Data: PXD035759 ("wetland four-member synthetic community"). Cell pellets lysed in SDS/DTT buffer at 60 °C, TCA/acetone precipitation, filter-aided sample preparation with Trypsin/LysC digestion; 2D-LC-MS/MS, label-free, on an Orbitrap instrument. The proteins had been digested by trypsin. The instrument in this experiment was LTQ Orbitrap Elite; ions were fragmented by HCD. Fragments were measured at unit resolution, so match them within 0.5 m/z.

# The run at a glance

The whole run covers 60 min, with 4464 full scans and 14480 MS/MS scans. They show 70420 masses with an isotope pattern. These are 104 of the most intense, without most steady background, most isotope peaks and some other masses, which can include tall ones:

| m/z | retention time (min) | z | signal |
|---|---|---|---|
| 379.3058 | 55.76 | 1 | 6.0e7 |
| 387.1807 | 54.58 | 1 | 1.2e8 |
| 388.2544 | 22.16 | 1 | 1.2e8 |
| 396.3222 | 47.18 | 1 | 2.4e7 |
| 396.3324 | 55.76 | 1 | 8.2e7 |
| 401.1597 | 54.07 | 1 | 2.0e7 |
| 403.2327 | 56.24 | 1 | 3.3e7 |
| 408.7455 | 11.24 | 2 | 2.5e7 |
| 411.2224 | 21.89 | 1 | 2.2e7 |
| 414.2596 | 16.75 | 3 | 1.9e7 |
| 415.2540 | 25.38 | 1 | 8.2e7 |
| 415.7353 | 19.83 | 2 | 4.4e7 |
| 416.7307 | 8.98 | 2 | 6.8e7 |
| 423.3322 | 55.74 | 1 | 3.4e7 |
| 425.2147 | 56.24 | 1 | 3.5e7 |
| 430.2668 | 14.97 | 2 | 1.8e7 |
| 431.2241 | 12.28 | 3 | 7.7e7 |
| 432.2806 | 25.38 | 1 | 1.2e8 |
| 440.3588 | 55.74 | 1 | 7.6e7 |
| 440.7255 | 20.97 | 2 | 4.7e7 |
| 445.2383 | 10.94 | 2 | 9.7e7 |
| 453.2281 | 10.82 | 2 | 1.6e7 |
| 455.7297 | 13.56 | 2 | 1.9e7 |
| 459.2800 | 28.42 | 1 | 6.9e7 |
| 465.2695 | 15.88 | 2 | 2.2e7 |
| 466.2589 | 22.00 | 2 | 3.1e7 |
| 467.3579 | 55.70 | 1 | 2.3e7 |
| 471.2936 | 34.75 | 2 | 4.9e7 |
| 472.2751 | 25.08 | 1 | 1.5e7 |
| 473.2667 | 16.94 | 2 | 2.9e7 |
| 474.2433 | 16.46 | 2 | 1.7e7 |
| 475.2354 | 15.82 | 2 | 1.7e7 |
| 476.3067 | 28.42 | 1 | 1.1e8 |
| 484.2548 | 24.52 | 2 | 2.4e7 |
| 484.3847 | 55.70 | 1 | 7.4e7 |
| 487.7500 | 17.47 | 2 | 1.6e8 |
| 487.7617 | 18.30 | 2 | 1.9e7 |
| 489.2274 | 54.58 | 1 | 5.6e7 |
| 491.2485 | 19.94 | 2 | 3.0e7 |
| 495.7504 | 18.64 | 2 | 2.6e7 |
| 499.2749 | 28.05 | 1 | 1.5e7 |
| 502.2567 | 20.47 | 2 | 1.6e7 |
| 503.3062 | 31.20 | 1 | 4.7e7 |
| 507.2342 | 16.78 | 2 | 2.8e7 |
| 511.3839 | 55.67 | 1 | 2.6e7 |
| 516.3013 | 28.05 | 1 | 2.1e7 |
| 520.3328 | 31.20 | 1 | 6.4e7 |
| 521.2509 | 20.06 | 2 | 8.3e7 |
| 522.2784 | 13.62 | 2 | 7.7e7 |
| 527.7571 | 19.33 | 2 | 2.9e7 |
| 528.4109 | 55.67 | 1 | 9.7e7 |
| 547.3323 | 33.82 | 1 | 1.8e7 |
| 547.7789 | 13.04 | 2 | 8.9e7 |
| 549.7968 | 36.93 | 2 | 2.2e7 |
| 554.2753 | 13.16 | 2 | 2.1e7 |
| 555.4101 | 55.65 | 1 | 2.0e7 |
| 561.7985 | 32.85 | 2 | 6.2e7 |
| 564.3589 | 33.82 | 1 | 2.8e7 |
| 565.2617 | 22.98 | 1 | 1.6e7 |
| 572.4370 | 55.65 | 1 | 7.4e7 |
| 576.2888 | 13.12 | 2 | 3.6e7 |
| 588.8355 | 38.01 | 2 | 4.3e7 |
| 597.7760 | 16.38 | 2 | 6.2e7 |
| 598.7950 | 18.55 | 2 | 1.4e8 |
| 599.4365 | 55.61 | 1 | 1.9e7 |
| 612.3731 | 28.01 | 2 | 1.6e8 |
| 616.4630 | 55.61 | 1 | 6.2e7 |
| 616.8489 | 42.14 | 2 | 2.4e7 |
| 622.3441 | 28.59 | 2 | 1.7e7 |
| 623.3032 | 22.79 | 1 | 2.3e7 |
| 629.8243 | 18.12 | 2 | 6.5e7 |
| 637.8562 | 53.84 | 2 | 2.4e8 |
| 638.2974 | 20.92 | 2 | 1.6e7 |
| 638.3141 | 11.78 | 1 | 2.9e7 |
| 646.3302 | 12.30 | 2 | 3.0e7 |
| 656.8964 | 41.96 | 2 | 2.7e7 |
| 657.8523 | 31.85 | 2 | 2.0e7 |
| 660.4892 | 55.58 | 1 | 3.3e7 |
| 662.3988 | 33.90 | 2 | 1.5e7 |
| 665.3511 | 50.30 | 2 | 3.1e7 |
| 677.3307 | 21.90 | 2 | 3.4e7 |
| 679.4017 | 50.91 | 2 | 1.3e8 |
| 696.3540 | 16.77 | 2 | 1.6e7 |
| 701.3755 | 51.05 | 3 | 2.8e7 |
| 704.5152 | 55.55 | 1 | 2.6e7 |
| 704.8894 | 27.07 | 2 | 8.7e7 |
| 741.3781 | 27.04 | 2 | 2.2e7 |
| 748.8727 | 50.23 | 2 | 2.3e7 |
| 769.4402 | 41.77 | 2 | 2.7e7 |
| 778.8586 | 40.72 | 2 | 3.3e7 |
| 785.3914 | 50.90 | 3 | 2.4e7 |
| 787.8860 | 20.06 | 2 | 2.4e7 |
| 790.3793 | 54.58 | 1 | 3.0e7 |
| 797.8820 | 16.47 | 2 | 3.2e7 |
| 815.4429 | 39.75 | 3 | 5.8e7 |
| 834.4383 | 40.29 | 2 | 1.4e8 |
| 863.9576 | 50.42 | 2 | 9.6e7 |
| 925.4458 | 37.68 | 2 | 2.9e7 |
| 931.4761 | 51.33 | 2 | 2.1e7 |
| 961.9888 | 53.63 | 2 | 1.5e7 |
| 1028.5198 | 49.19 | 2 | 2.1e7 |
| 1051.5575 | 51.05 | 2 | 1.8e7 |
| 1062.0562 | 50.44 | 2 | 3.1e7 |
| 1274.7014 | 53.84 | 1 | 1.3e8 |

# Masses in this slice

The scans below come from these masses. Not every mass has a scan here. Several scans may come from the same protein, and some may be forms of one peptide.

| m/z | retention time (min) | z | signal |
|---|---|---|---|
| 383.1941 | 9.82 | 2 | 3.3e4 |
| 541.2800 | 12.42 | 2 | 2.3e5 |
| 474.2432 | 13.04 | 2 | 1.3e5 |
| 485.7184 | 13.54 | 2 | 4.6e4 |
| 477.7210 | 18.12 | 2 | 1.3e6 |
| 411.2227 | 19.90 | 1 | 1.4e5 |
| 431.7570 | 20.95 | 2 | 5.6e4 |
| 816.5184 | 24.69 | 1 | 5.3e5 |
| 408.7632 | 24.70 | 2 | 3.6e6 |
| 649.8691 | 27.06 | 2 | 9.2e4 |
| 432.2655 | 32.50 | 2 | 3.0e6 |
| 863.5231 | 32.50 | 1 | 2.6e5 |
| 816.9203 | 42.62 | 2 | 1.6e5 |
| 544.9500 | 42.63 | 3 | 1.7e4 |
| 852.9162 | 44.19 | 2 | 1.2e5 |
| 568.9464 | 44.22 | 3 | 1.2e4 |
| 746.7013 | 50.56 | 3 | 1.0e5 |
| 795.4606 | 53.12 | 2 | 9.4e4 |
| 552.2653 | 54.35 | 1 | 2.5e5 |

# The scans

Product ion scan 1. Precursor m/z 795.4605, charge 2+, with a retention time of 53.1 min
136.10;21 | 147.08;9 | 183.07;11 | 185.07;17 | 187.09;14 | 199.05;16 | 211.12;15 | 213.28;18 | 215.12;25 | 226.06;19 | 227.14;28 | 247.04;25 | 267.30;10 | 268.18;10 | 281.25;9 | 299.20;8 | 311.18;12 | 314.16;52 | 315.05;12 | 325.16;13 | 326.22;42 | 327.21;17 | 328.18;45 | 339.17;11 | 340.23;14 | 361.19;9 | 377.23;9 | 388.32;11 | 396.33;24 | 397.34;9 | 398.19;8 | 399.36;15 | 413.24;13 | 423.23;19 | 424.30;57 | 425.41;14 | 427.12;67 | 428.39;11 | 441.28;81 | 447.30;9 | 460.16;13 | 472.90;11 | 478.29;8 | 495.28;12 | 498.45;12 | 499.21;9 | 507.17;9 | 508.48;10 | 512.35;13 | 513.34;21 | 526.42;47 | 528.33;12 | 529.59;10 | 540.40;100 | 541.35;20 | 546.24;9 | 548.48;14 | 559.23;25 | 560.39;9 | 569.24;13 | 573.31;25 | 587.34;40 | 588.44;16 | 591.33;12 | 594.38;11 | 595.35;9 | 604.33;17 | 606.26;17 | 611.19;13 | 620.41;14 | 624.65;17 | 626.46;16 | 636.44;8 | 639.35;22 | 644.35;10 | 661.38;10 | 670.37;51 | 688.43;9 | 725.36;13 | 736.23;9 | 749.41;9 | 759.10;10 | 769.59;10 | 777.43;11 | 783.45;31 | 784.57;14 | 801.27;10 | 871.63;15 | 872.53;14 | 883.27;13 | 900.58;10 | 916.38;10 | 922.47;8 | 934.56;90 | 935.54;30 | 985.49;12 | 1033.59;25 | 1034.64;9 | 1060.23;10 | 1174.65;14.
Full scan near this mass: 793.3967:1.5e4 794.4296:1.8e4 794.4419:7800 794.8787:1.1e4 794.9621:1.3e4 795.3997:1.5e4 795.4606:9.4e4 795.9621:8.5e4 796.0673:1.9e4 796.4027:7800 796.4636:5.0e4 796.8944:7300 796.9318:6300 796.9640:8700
Interpreted peaks: none
Best hit: not identified

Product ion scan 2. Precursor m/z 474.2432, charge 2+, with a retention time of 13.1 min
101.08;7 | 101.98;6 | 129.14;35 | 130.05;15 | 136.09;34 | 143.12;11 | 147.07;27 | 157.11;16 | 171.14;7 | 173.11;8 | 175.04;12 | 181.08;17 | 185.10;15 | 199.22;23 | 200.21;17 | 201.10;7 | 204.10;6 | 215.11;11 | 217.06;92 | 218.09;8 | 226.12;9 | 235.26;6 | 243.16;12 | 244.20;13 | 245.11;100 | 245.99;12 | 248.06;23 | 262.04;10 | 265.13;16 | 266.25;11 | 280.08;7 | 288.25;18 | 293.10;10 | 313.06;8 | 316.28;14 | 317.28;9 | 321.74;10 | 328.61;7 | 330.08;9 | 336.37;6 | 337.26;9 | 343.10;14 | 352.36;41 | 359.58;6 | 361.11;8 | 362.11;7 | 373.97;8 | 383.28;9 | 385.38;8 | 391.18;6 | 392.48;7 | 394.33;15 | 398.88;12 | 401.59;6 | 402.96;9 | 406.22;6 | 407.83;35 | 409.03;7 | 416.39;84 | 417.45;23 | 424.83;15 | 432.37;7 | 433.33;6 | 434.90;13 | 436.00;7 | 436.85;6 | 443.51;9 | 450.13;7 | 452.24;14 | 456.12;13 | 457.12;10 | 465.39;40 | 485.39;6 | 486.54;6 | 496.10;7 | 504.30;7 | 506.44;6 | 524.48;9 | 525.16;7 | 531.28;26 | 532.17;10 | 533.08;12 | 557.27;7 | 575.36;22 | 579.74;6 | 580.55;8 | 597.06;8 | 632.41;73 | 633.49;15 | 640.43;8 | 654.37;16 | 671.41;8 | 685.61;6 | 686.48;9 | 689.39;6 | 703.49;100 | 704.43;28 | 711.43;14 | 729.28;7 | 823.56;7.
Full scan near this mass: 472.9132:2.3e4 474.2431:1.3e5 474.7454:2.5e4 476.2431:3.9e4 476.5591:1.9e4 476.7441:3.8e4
Interpreted peaks: 147.07 is y1, 416.39 is y3, 531.28 is y4, 632.41 is y5, 703.49 is y6, 352.36 is y6++, 245.11 is b2, 316.28 is b3, 129.14 is y1-H2O, 217.06 is a2, 288.25 is a3, 465.39 is prec-H2O++, 417.45 is y3 iso1, 633.49 is y5 iso1, 704.43 is y6 iso1
Best hit: DEATDLRK
Posterior probability: 95%

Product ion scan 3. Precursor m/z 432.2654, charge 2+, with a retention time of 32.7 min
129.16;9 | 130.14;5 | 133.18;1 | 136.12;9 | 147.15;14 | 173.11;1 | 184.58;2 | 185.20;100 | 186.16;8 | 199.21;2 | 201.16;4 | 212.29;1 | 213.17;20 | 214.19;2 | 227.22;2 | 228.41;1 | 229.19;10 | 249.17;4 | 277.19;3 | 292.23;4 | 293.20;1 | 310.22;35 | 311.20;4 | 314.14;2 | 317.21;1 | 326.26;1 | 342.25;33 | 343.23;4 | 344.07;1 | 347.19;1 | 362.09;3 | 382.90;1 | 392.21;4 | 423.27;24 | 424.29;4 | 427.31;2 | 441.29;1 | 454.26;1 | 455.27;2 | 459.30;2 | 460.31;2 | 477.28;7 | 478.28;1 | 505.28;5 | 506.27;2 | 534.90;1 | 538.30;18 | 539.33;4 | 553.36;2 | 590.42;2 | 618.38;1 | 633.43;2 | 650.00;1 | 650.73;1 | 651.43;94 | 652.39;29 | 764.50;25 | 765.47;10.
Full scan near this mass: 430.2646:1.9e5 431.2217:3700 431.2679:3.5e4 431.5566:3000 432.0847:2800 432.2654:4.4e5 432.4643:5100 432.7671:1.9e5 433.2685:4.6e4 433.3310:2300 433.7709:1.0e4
Interpreted peaks: 147.15 is y1, 310.22 is y2, 538.30 is y4, 651.43 is y5, 764.50 is y6, 213.17 is b2, 129.16 is y1-H2O, 292.23 is y2-H2O, 185.20 is a2, 136.12 is Y immonium, 539.33 is y4 iso1, 652.39 is y5 iso1, 765.47 is y6 iso1
Best hit: VILDLYK
Posterior probability: 95%

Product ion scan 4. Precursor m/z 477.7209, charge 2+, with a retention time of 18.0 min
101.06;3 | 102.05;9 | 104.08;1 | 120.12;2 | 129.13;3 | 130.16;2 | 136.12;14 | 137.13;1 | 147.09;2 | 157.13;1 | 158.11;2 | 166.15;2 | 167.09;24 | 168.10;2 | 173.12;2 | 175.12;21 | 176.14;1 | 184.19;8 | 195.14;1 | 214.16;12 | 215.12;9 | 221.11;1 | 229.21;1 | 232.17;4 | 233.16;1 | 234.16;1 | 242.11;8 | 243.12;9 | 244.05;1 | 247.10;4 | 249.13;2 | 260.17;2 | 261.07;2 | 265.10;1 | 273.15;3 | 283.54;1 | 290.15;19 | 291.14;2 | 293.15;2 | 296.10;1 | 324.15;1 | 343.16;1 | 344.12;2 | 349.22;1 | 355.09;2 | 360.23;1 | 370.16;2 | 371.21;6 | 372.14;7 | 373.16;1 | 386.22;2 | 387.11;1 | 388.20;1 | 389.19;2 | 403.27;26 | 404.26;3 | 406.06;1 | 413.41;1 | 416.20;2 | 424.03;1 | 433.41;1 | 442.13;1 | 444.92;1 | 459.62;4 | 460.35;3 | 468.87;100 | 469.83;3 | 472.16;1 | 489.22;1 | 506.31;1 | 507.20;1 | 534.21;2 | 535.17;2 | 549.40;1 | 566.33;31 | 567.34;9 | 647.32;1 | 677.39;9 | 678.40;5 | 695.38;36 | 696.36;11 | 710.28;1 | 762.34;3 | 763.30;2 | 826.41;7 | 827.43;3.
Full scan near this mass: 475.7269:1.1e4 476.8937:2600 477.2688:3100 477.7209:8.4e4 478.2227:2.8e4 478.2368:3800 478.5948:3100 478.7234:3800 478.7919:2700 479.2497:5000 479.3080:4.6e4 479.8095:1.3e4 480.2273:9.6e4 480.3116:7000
Interpreted peaks: 175.12 is y1, 290.15 is y2, 403.27 is y3, 566.33 is y4, 695.38 is y5, 826.41 is y6, 260.17 is b2, 273.15 is y2-NH3, 677.39 is y5-H2O, 242.11 is b2-H2O, 243.12 is b2-NH3, 371.21 is b3-H2O, 372.14 is b3-NH3, 534.21 is b4-H2O, 762.34 is b6-H2O, 101.06 is a1, 232.17 is a2, 468.87 is prec-H2O++, 136.12 is Y immonium, 373.16 is b3-NH3 iso1, 404.26 is y3 iso1, 567.34 is y4 iso1, 696.36 is y5 iso1, 827.43 is y6 iso1
Best hit: QMEYLDR
Posterior probability: 99%

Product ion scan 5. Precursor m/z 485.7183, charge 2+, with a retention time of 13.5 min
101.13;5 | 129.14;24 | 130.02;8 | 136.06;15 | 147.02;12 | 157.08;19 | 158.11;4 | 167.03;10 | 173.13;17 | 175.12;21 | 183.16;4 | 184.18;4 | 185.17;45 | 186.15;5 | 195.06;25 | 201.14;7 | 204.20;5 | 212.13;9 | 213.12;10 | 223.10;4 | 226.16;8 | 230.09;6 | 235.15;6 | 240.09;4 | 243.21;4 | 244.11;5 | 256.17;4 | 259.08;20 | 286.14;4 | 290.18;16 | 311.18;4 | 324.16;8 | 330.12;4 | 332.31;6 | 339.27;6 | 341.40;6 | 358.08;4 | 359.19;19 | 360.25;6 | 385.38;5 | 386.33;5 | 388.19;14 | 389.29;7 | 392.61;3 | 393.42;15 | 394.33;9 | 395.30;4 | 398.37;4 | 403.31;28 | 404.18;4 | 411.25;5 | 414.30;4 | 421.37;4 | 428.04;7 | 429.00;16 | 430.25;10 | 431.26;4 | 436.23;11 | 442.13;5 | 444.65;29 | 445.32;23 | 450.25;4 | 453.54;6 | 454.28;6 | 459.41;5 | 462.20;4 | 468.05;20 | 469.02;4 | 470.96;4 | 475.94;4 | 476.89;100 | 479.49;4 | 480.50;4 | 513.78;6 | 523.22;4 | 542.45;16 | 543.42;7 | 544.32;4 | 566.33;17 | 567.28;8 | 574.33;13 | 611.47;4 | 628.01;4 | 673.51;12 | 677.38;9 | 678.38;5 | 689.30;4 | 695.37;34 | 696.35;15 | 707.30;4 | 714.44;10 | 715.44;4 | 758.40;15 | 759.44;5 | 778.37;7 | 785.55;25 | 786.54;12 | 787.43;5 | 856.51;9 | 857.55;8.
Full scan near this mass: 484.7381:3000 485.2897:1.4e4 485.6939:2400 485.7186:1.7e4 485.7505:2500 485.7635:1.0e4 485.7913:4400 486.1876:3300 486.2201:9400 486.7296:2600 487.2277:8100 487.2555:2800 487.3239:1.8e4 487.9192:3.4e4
Against scan 4, this peptide measures about 15.99 Da heavier. Recurring here: that scan's y1, y2, y3, y4 and y5.
Interpreted peaks: 175.12 is y1, 290.18 is y2, 403.31 is y3, 566.33 is y4, 695.37 is y5, 157.08 is y1-H2O, 677.38 is y5-H2O, 259.08 is b2-NH3, 388.19 is b3-NH3, 778.37 is b6-H2O, 101.13 is a1, 476.89 is prec-H2O++, 136.06 is Y immonium, 404.18 is y3 iso1, 696.35 is y5 iso1
Best hit: QM[Oxidation]EYLDR
Posterior probability: 99%

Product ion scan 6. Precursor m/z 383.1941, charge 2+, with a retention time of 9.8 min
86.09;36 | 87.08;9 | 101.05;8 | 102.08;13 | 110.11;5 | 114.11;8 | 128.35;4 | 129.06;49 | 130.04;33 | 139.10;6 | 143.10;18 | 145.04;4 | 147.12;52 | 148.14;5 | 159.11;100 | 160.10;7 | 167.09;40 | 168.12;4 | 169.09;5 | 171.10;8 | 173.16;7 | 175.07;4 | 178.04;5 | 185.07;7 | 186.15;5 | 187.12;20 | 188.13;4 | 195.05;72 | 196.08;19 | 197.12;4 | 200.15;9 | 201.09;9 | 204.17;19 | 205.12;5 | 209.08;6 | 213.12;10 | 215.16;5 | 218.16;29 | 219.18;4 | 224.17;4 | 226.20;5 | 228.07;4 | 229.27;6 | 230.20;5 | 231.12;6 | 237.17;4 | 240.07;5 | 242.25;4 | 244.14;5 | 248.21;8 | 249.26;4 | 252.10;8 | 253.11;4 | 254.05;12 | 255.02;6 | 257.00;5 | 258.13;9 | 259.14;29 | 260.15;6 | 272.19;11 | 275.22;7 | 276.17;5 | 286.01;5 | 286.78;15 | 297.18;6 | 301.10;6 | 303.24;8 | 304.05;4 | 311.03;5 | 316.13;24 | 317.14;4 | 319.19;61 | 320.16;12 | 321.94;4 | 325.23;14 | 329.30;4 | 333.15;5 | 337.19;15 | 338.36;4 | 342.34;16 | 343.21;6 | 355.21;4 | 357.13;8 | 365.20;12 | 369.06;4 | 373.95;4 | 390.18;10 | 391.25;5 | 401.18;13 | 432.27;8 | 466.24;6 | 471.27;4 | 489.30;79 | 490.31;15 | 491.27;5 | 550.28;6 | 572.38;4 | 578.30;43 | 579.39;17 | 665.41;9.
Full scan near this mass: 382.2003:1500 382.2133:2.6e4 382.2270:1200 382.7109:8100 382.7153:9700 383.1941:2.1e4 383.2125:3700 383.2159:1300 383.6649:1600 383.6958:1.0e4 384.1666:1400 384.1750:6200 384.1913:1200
Interpreted peaks: 147.12 is y1, 218.16 is y2, 319.19 is y3, 432.27 is y4, 489.30 is y5, 129.06 is y1-H2O, 200.15 is y2-H2O, 471.27 is y5-H2O, 259.14 is b2-H2O, 316.13 is b3-H2O, 102.08 is a1, 86.09 is L/I immonium, 490.31 is y5 iso1
Best hit: EM[Oxidation]GITAK
Posterior probability: 95%

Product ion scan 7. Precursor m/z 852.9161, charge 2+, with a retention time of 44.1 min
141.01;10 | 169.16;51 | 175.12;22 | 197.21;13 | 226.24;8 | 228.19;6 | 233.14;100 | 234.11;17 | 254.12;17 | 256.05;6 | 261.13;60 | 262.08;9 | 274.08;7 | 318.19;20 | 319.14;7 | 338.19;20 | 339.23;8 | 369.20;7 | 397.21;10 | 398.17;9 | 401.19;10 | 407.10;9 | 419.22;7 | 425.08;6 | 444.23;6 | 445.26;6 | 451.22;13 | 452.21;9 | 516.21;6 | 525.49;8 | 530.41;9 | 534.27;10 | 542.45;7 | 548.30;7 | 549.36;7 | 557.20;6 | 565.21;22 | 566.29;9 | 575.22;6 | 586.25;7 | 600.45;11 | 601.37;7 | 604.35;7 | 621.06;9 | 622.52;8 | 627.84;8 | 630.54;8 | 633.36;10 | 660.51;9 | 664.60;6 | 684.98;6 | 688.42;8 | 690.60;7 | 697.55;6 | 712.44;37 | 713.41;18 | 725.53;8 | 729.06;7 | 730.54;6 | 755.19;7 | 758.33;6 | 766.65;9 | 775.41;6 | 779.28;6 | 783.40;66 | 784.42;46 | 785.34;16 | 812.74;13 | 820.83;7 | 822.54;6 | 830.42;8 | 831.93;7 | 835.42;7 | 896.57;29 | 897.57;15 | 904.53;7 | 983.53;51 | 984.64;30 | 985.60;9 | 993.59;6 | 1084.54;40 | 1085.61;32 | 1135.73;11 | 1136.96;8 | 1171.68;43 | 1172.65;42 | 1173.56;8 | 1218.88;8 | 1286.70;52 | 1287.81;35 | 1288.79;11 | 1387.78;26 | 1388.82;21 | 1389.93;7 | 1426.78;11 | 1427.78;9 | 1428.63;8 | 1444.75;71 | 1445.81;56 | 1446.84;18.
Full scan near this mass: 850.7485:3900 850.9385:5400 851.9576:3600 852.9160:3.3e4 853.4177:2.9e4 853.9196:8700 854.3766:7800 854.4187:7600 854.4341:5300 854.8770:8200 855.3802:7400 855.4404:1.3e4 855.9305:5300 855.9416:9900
Interpreted peaks: 175.12 is y1, 338.19 is y2, 451.22 is y3, 565.21 is y4, 712.44 is y5, 783.40 is y6, 896.57 is y7, 983.53 is y8, 1084.54 is y9, 1171.68 is y10, 586.25 is y10++, 1286.70 is y11, 1387.78 is y12, 1444.75 is y13, 261.13 is b2, 318.19 is b3, 419.22 is b4, 534.27 is b5, 993.59 is b10, 548.30 is y4-NH3, 1426.78 is y13-H2O, 401.19 is b4-H2O, 516.21 is b5-H2O, 904.53 is b9-H2O, 233.14 is a2, 566.29 is y4 iso1, 713.41 is y5 iso1, 897.57 is y7 iso1, 984.64 is y8 iso1, 1085.61 is y9 iso1, 1287.81 is y11 iso1, 1388.82 is y12 iso1, 1427.78 is y13-H2O iso1, 1445.81 is y13 iso1
Best hit: M[Oxidation]LGTDSTSIAFNLYR
Posterior probability: 99%

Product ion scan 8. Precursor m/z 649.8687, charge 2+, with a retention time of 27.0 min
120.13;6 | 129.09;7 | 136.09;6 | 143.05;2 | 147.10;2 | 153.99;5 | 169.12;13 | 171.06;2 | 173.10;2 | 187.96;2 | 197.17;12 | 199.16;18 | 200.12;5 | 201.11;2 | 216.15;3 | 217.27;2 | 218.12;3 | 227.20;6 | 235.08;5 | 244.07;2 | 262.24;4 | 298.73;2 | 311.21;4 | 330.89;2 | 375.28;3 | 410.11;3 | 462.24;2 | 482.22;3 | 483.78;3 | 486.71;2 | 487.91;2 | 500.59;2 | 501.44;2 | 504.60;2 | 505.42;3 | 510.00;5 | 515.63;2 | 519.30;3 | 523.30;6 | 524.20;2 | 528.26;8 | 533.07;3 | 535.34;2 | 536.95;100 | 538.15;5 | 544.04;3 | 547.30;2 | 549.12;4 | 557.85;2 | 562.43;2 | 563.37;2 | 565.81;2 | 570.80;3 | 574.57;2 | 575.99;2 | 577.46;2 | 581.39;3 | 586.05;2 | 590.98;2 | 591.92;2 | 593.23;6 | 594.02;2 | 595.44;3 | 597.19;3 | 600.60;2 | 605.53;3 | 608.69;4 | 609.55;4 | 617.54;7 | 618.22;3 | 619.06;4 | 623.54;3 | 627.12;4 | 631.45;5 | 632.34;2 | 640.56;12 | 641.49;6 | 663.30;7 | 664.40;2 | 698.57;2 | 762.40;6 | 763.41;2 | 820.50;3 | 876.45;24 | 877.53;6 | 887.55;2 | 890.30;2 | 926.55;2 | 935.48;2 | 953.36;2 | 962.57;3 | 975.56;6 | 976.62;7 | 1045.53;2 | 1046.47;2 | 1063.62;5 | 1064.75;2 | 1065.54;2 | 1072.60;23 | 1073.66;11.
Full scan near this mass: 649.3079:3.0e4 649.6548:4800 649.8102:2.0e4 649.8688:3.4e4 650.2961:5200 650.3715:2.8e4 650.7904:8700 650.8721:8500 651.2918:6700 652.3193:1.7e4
Interpreted peaks: 147.10 is y1, 375.28 is y3, 462.24 is y4, 663.30 is y6, 762.40 is y7, 876.45 is y8, 975.56 is y9, 1072.60 is y10, 536.95 is y10++, 227.20 is b2, 129.09 is y1-H2O, 519.30 is b5-H2O, 820.50 is b8-NH3, 199.16 is a2, 528.26 is y10-H2O++ or y10-NH3++, 640.56 is prec-H2O++, 664.40 is y6 iso1, 763.41 is y7 iso1, 877.53 is y8 iso1, 1073.66 is y10 iso1
Best hit: LLPVNVNSSVEK
Posterior probability: 99%

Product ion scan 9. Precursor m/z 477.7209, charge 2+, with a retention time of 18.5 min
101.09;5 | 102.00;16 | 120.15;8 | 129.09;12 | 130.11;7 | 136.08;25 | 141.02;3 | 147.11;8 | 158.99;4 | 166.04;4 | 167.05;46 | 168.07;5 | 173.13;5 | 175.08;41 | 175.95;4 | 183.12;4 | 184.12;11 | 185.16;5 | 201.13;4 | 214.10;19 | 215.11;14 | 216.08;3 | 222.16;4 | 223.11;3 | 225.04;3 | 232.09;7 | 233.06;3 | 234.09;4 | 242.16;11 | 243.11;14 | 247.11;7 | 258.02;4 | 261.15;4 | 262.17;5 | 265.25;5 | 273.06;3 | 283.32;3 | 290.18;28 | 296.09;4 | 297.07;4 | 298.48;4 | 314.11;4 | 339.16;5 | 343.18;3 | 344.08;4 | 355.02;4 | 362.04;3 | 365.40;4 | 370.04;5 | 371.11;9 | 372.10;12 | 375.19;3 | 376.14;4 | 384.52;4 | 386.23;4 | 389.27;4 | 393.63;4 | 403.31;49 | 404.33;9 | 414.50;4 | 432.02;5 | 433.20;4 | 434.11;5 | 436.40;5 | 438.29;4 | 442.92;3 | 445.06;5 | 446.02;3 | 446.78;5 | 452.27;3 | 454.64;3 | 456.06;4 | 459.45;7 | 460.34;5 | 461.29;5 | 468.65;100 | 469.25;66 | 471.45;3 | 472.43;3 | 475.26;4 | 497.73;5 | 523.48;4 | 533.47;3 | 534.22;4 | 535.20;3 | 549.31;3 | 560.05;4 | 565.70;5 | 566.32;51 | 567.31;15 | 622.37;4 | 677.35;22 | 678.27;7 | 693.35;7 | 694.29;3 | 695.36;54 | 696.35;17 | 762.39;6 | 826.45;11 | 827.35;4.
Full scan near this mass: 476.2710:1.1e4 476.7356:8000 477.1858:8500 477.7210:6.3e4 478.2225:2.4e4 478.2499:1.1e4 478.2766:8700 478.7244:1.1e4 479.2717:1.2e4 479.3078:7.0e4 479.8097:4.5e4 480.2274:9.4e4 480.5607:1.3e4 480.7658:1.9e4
Same precursor as scan 4 and at about the same time. Shared peaks include that scan's y1, y2, y3, y4, y5 and y6.
Interpreted peaks: 175.08 is y1, 290.18 is y2, 403.31 is y3, 566.32 is y4, 695.36 is y5, 826.45 is y6, 389.27 is b3, 386.23 is y3-NH3, 549.31 is y4-NH3, 677.35 is y5-H2O, 242.16 is b2-H2O, 243.11 is b2-NH3, 371.11 is b3-H2O, 372.10 is b3-NH3, 534.22 is b4-H2O, 762.39 is b6-H2O, 101.09 is a1, 232.09 is a2, 468.65 is prec-H2O++, 136.08 is Y immonium, 404.33 is y3 iso1, 567.31 is y4 iso1, 696.35 is y5 iso1, 827.35 is y6 iso1
Best hit: QMEYLDR
Posterior probability: 99%

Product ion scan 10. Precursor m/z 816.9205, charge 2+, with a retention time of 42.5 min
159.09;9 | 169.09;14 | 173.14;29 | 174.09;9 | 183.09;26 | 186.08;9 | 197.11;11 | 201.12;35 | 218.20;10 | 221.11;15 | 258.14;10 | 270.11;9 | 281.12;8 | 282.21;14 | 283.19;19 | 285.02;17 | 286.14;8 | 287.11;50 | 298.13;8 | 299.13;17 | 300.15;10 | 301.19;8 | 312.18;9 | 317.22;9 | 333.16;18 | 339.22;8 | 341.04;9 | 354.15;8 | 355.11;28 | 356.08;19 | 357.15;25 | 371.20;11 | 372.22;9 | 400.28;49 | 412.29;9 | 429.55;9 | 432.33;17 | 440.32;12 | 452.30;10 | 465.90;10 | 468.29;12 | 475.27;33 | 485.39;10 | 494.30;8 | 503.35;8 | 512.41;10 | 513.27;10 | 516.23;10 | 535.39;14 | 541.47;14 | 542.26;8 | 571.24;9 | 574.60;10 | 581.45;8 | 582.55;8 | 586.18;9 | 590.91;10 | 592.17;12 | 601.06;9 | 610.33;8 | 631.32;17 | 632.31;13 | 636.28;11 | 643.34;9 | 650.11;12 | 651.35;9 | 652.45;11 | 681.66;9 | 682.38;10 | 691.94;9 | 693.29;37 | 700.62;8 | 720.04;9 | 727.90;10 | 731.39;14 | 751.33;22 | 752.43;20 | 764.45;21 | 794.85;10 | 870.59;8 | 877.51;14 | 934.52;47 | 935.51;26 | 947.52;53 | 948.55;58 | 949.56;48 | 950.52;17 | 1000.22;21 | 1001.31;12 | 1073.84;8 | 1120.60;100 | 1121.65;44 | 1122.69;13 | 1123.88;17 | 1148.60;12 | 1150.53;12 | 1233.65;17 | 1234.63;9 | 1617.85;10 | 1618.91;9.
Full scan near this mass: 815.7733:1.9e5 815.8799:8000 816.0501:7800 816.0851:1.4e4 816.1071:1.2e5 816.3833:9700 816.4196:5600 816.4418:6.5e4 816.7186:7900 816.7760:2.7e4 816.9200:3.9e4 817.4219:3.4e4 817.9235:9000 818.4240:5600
Interpreted peaks: 333.16 is y3, 535.39 is y5, 636.28 is y6, 693.29 is y7, 764.45 is y8, 877.51 is y9, 934.52 is y10, 1120.60 is y11, 1233.65 is y12, 287.11 is b3, 400.28 is b4, 513.27 is b5, 270.11 is b3-NH3, 682.38 is b6-NH3, 485.39 is a5, 935.51 is y10 iso1, 1121.65 is y11 iso1, 1234.63 is y12 iso1
Best hit: TGQLIWGLAGTSDTGR
Posterior probability: 99%

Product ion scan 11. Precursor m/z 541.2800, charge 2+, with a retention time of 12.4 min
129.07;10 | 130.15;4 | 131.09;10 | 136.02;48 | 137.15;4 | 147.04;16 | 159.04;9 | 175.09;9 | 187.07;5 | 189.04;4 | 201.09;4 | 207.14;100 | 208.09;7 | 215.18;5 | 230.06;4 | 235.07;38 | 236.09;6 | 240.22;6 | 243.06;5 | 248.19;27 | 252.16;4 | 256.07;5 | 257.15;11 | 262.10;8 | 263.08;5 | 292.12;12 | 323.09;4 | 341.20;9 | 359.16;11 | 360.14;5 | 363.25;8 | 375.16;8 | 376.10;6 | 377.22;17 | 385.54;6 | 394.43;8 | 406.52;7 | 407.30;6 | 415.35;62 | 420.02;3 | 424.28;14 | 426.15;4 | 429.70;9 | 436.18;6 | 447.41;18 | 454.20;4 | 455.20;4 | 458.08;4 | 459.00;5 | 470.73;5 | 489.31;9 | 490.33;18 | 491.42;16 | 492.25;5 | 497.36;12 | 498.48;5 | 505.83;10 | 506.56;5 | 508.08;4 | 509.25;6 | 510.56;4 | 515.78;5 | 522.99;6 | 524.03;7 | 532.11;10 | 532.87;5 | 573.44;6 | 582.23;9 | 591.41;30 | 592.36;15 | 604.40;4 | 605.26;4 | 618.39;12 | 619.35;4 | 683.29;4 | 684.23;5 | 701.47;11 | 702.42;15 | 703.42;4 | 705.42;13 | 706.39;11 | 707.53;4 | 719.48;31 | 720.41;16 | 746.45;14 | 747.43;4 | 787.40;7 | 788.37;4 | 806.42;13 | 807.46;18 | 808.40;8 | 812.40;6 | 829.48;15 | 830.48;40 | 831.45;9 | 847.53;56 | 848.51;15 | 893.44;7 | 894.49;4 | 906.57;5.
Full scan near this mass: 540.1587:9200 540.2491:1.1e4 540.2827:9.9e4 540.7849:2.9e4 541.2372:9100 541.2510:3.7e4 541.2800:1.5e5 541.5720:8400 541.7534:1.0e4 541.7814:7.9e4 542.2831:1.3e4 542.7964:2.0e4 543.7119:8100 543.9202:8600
Interpreted peaks: 147.04 is y1, 248.19 is y2, 377.22 is y3, 490.33 is y4, 591.41 is y5, 719.48 is y6, 847.53 is y7, 424.28 is y7++, 505.83 is y8++, 235.07 is b2, 363.25 is b3, 705.42 is b6, 129.07 is y1-H2O, 573.44 is y5-H2O, 701.47 is y6-H2O, 702.42 is y6-NH3, 829.48 is y7-H2O, 830.48 is y7-NH3, 415.35 is y7-H2O++, 207.14 is a2, 806.42 is a7, 136.02 is Y immonium, 703.42 is y6-NH3 iso1, 720.41 is y6 iso1, 831.45 is y7-NH3 iso1, 848.51 is y7 iso1
Best hit: AYQQTLETK
Posterior probability: 99%

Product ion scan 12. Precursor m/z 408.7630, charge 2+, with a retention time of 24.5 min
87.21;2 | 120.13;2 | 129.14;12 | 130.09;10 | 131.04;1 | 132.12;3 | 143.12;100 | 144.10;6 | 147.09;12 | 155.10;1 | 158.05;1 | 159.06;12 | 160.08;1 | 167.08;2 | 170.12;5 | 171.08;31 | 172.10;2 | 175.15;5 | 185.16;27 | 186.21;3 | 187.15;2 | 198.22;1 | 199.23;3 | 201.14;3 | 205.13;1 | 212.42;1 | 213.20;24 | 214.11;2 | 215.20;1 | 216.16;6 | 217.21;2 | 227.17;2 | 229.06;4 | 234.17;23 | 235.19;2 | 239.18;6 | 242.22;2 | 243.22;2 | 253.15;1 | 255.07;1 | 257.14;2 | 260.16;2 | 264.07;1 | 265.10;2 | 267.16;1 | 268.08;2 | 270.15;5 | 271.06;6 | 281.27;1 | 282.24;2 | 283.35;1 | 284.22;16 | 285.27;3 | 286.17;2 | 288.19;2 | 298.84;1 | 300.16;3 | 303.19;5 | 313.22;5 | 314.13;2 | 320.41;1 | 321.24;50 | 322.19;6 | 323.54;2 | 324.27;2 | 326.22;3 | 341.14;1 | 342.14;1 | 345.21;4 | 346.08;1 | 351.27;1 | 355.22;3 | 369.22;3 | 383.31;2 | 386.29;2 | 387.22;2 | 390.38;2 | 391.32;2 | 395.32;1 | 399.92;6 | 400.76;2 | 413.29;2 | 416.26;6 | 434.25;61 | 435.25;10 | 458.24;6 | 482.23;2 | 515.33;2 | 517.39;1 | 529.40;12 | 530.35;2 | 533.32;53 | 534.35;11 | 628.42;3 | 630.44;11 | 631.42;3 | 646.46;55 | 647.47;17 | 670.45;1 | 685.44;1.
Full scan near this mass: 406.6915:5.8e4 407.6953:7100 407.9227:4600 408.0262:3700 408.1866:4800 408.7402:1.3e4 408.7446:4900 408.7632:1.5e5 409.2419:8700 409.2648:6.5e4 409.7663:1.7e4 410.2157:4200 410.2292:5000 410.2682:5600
Interpreted peaks: 147.09 is y1, 234.17 is y2, 321.24 is y3, 434.25 is y4, 533.32 is y5, 646.46 is y6, 171.08 is b2, 284.22 is b3, 129.14 is y1-H2O, 216.16 is y2-H2O, 303.19 is y3-H2O, 416.26 is y4-H2O, 515.33 is y5-H2O, 628.42 is y6-H2O, 143.12 is a2, 435.25 is y4 iso1, 534.35 is y5 iso1, 647.47 is y6 iso1
Best hit: GLLVISSK
Posterior probability: 99%

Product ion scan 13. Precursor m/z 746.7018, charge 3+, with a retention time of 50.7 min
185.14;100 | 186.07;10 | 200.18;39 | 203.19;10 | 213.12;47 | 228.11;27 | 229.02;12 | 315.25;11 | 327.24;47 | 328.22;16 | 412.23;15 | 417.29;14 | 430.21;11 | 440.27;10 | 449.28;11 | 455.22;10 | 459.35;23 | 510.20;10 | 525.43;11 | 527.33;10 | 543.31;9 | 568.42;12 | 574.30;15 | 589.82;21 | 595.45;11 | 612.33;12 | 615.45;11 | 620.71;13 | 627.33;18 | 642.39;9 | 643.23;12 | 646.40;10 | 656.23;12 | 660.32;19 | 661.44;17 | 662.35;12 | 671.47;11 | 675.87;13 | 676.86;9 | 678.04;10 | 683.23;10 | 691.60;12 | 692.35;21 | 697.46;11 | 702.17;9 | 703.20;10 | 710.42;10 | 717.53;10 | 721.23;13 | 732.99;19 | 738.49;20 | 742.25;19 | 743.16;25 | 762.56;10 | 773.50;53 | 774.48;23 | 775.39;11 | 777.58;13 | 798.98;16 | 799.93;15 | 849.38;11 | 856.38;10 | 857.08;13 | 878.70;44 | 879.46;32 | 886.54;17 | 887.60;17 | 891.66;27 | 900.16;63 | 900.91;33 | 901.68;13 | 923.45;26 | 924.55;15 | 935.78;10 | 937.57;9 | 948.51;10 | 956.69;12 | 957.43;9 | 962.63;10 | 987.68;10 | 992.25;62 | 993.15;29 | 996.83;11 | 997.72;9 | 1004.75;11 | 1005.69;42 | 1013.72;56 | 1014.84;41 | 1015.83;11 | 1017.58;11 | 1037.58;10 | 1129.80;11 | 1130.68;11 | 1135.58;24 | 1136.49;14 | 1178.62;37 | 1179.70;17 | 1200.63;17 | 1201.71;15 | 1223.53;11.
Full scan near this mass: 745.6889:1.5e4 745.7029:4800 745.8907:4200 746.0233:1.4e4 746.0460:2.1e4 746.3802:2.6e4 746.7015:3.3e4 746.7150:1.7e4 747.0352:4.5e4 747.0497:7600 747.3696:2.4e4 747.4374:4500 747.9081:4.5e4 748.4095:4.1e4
Interpreted peaks: none
Best hit: no reliable match

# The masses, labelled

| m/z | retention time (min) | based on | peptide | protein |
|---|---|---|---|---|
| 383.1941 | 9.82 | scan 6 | EM[Oxidation]GITAK | Uncharacterized protein (B8I1J0) |
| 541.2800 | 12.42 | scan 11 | AYQQTLETK | Uncharacterized protein (B8I1J0) |
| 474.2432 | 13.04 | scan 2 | DEATDLRK | Uncharacterized protein (B8I1J0) |
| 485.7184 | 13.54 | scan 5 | QM[Oxidation]EYLDR | cellulase (B8I7W0) |
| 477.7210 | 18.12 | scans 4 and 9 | QMEYLDR | cellulase (B8I7W0) |
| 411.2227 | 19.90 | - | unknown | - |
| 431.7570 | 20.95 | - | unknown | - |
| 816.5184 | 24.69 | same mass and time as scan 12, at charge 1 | GLLVISSK | Uncharacterized protein (B8I1J0) |
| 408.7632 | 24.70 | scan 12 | GLLVISSK | Uncharacterized protein (B8I1J0) |
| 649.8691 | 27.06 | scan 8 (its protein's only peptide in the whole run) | LLPVNVNSSVEK | Sporulation protein YtfJ (B8I2V2) (rests on one peptide) |
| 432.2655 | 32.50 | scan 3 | VILDLYK | Uncharacterized protein (B8I1J0) |
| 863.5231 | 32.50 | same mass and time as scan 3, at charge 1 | VILDLYK | Uncharacterized protein (B8I1J0) |
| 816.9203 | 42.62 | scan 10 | TGQLIWGLAGTSDTGR | cellulase (B8I7W0) |
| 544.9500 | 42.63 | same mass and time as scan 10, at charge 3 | TGQLIWGLAGTSDTGR | cellulase (B8I7W0) |
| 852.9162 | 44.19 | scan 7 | M[Oxidation]LGTDSTSIAFNLYR | cellulase (B8I7W0) |
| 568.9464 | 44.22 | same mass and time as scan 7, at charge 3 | M[Oxidation]LGTDSTSIAFNLYR | cellulase (B8I7W0) |
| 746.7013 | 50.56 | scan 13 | unknown | - |
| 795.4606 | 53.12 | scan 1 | unknown | - |
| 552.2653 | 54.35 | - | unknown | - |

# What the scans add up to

- Scans 2, 3, 6, 11 and 12: 5 peptides of Uncharacterized protein (Ccel_3336, B8I1J0). These scans cover residues 40-48, 98-105, 222-228, 296-303 and 318-324 of its 352 residues.
- Scans 4, 5, 7, 9 and 10: 3 peptides of cellulase (Ccel_0739, B8I7W0). These scans cover residues 32-38, 55-69 and 429-444 of its 676 residues.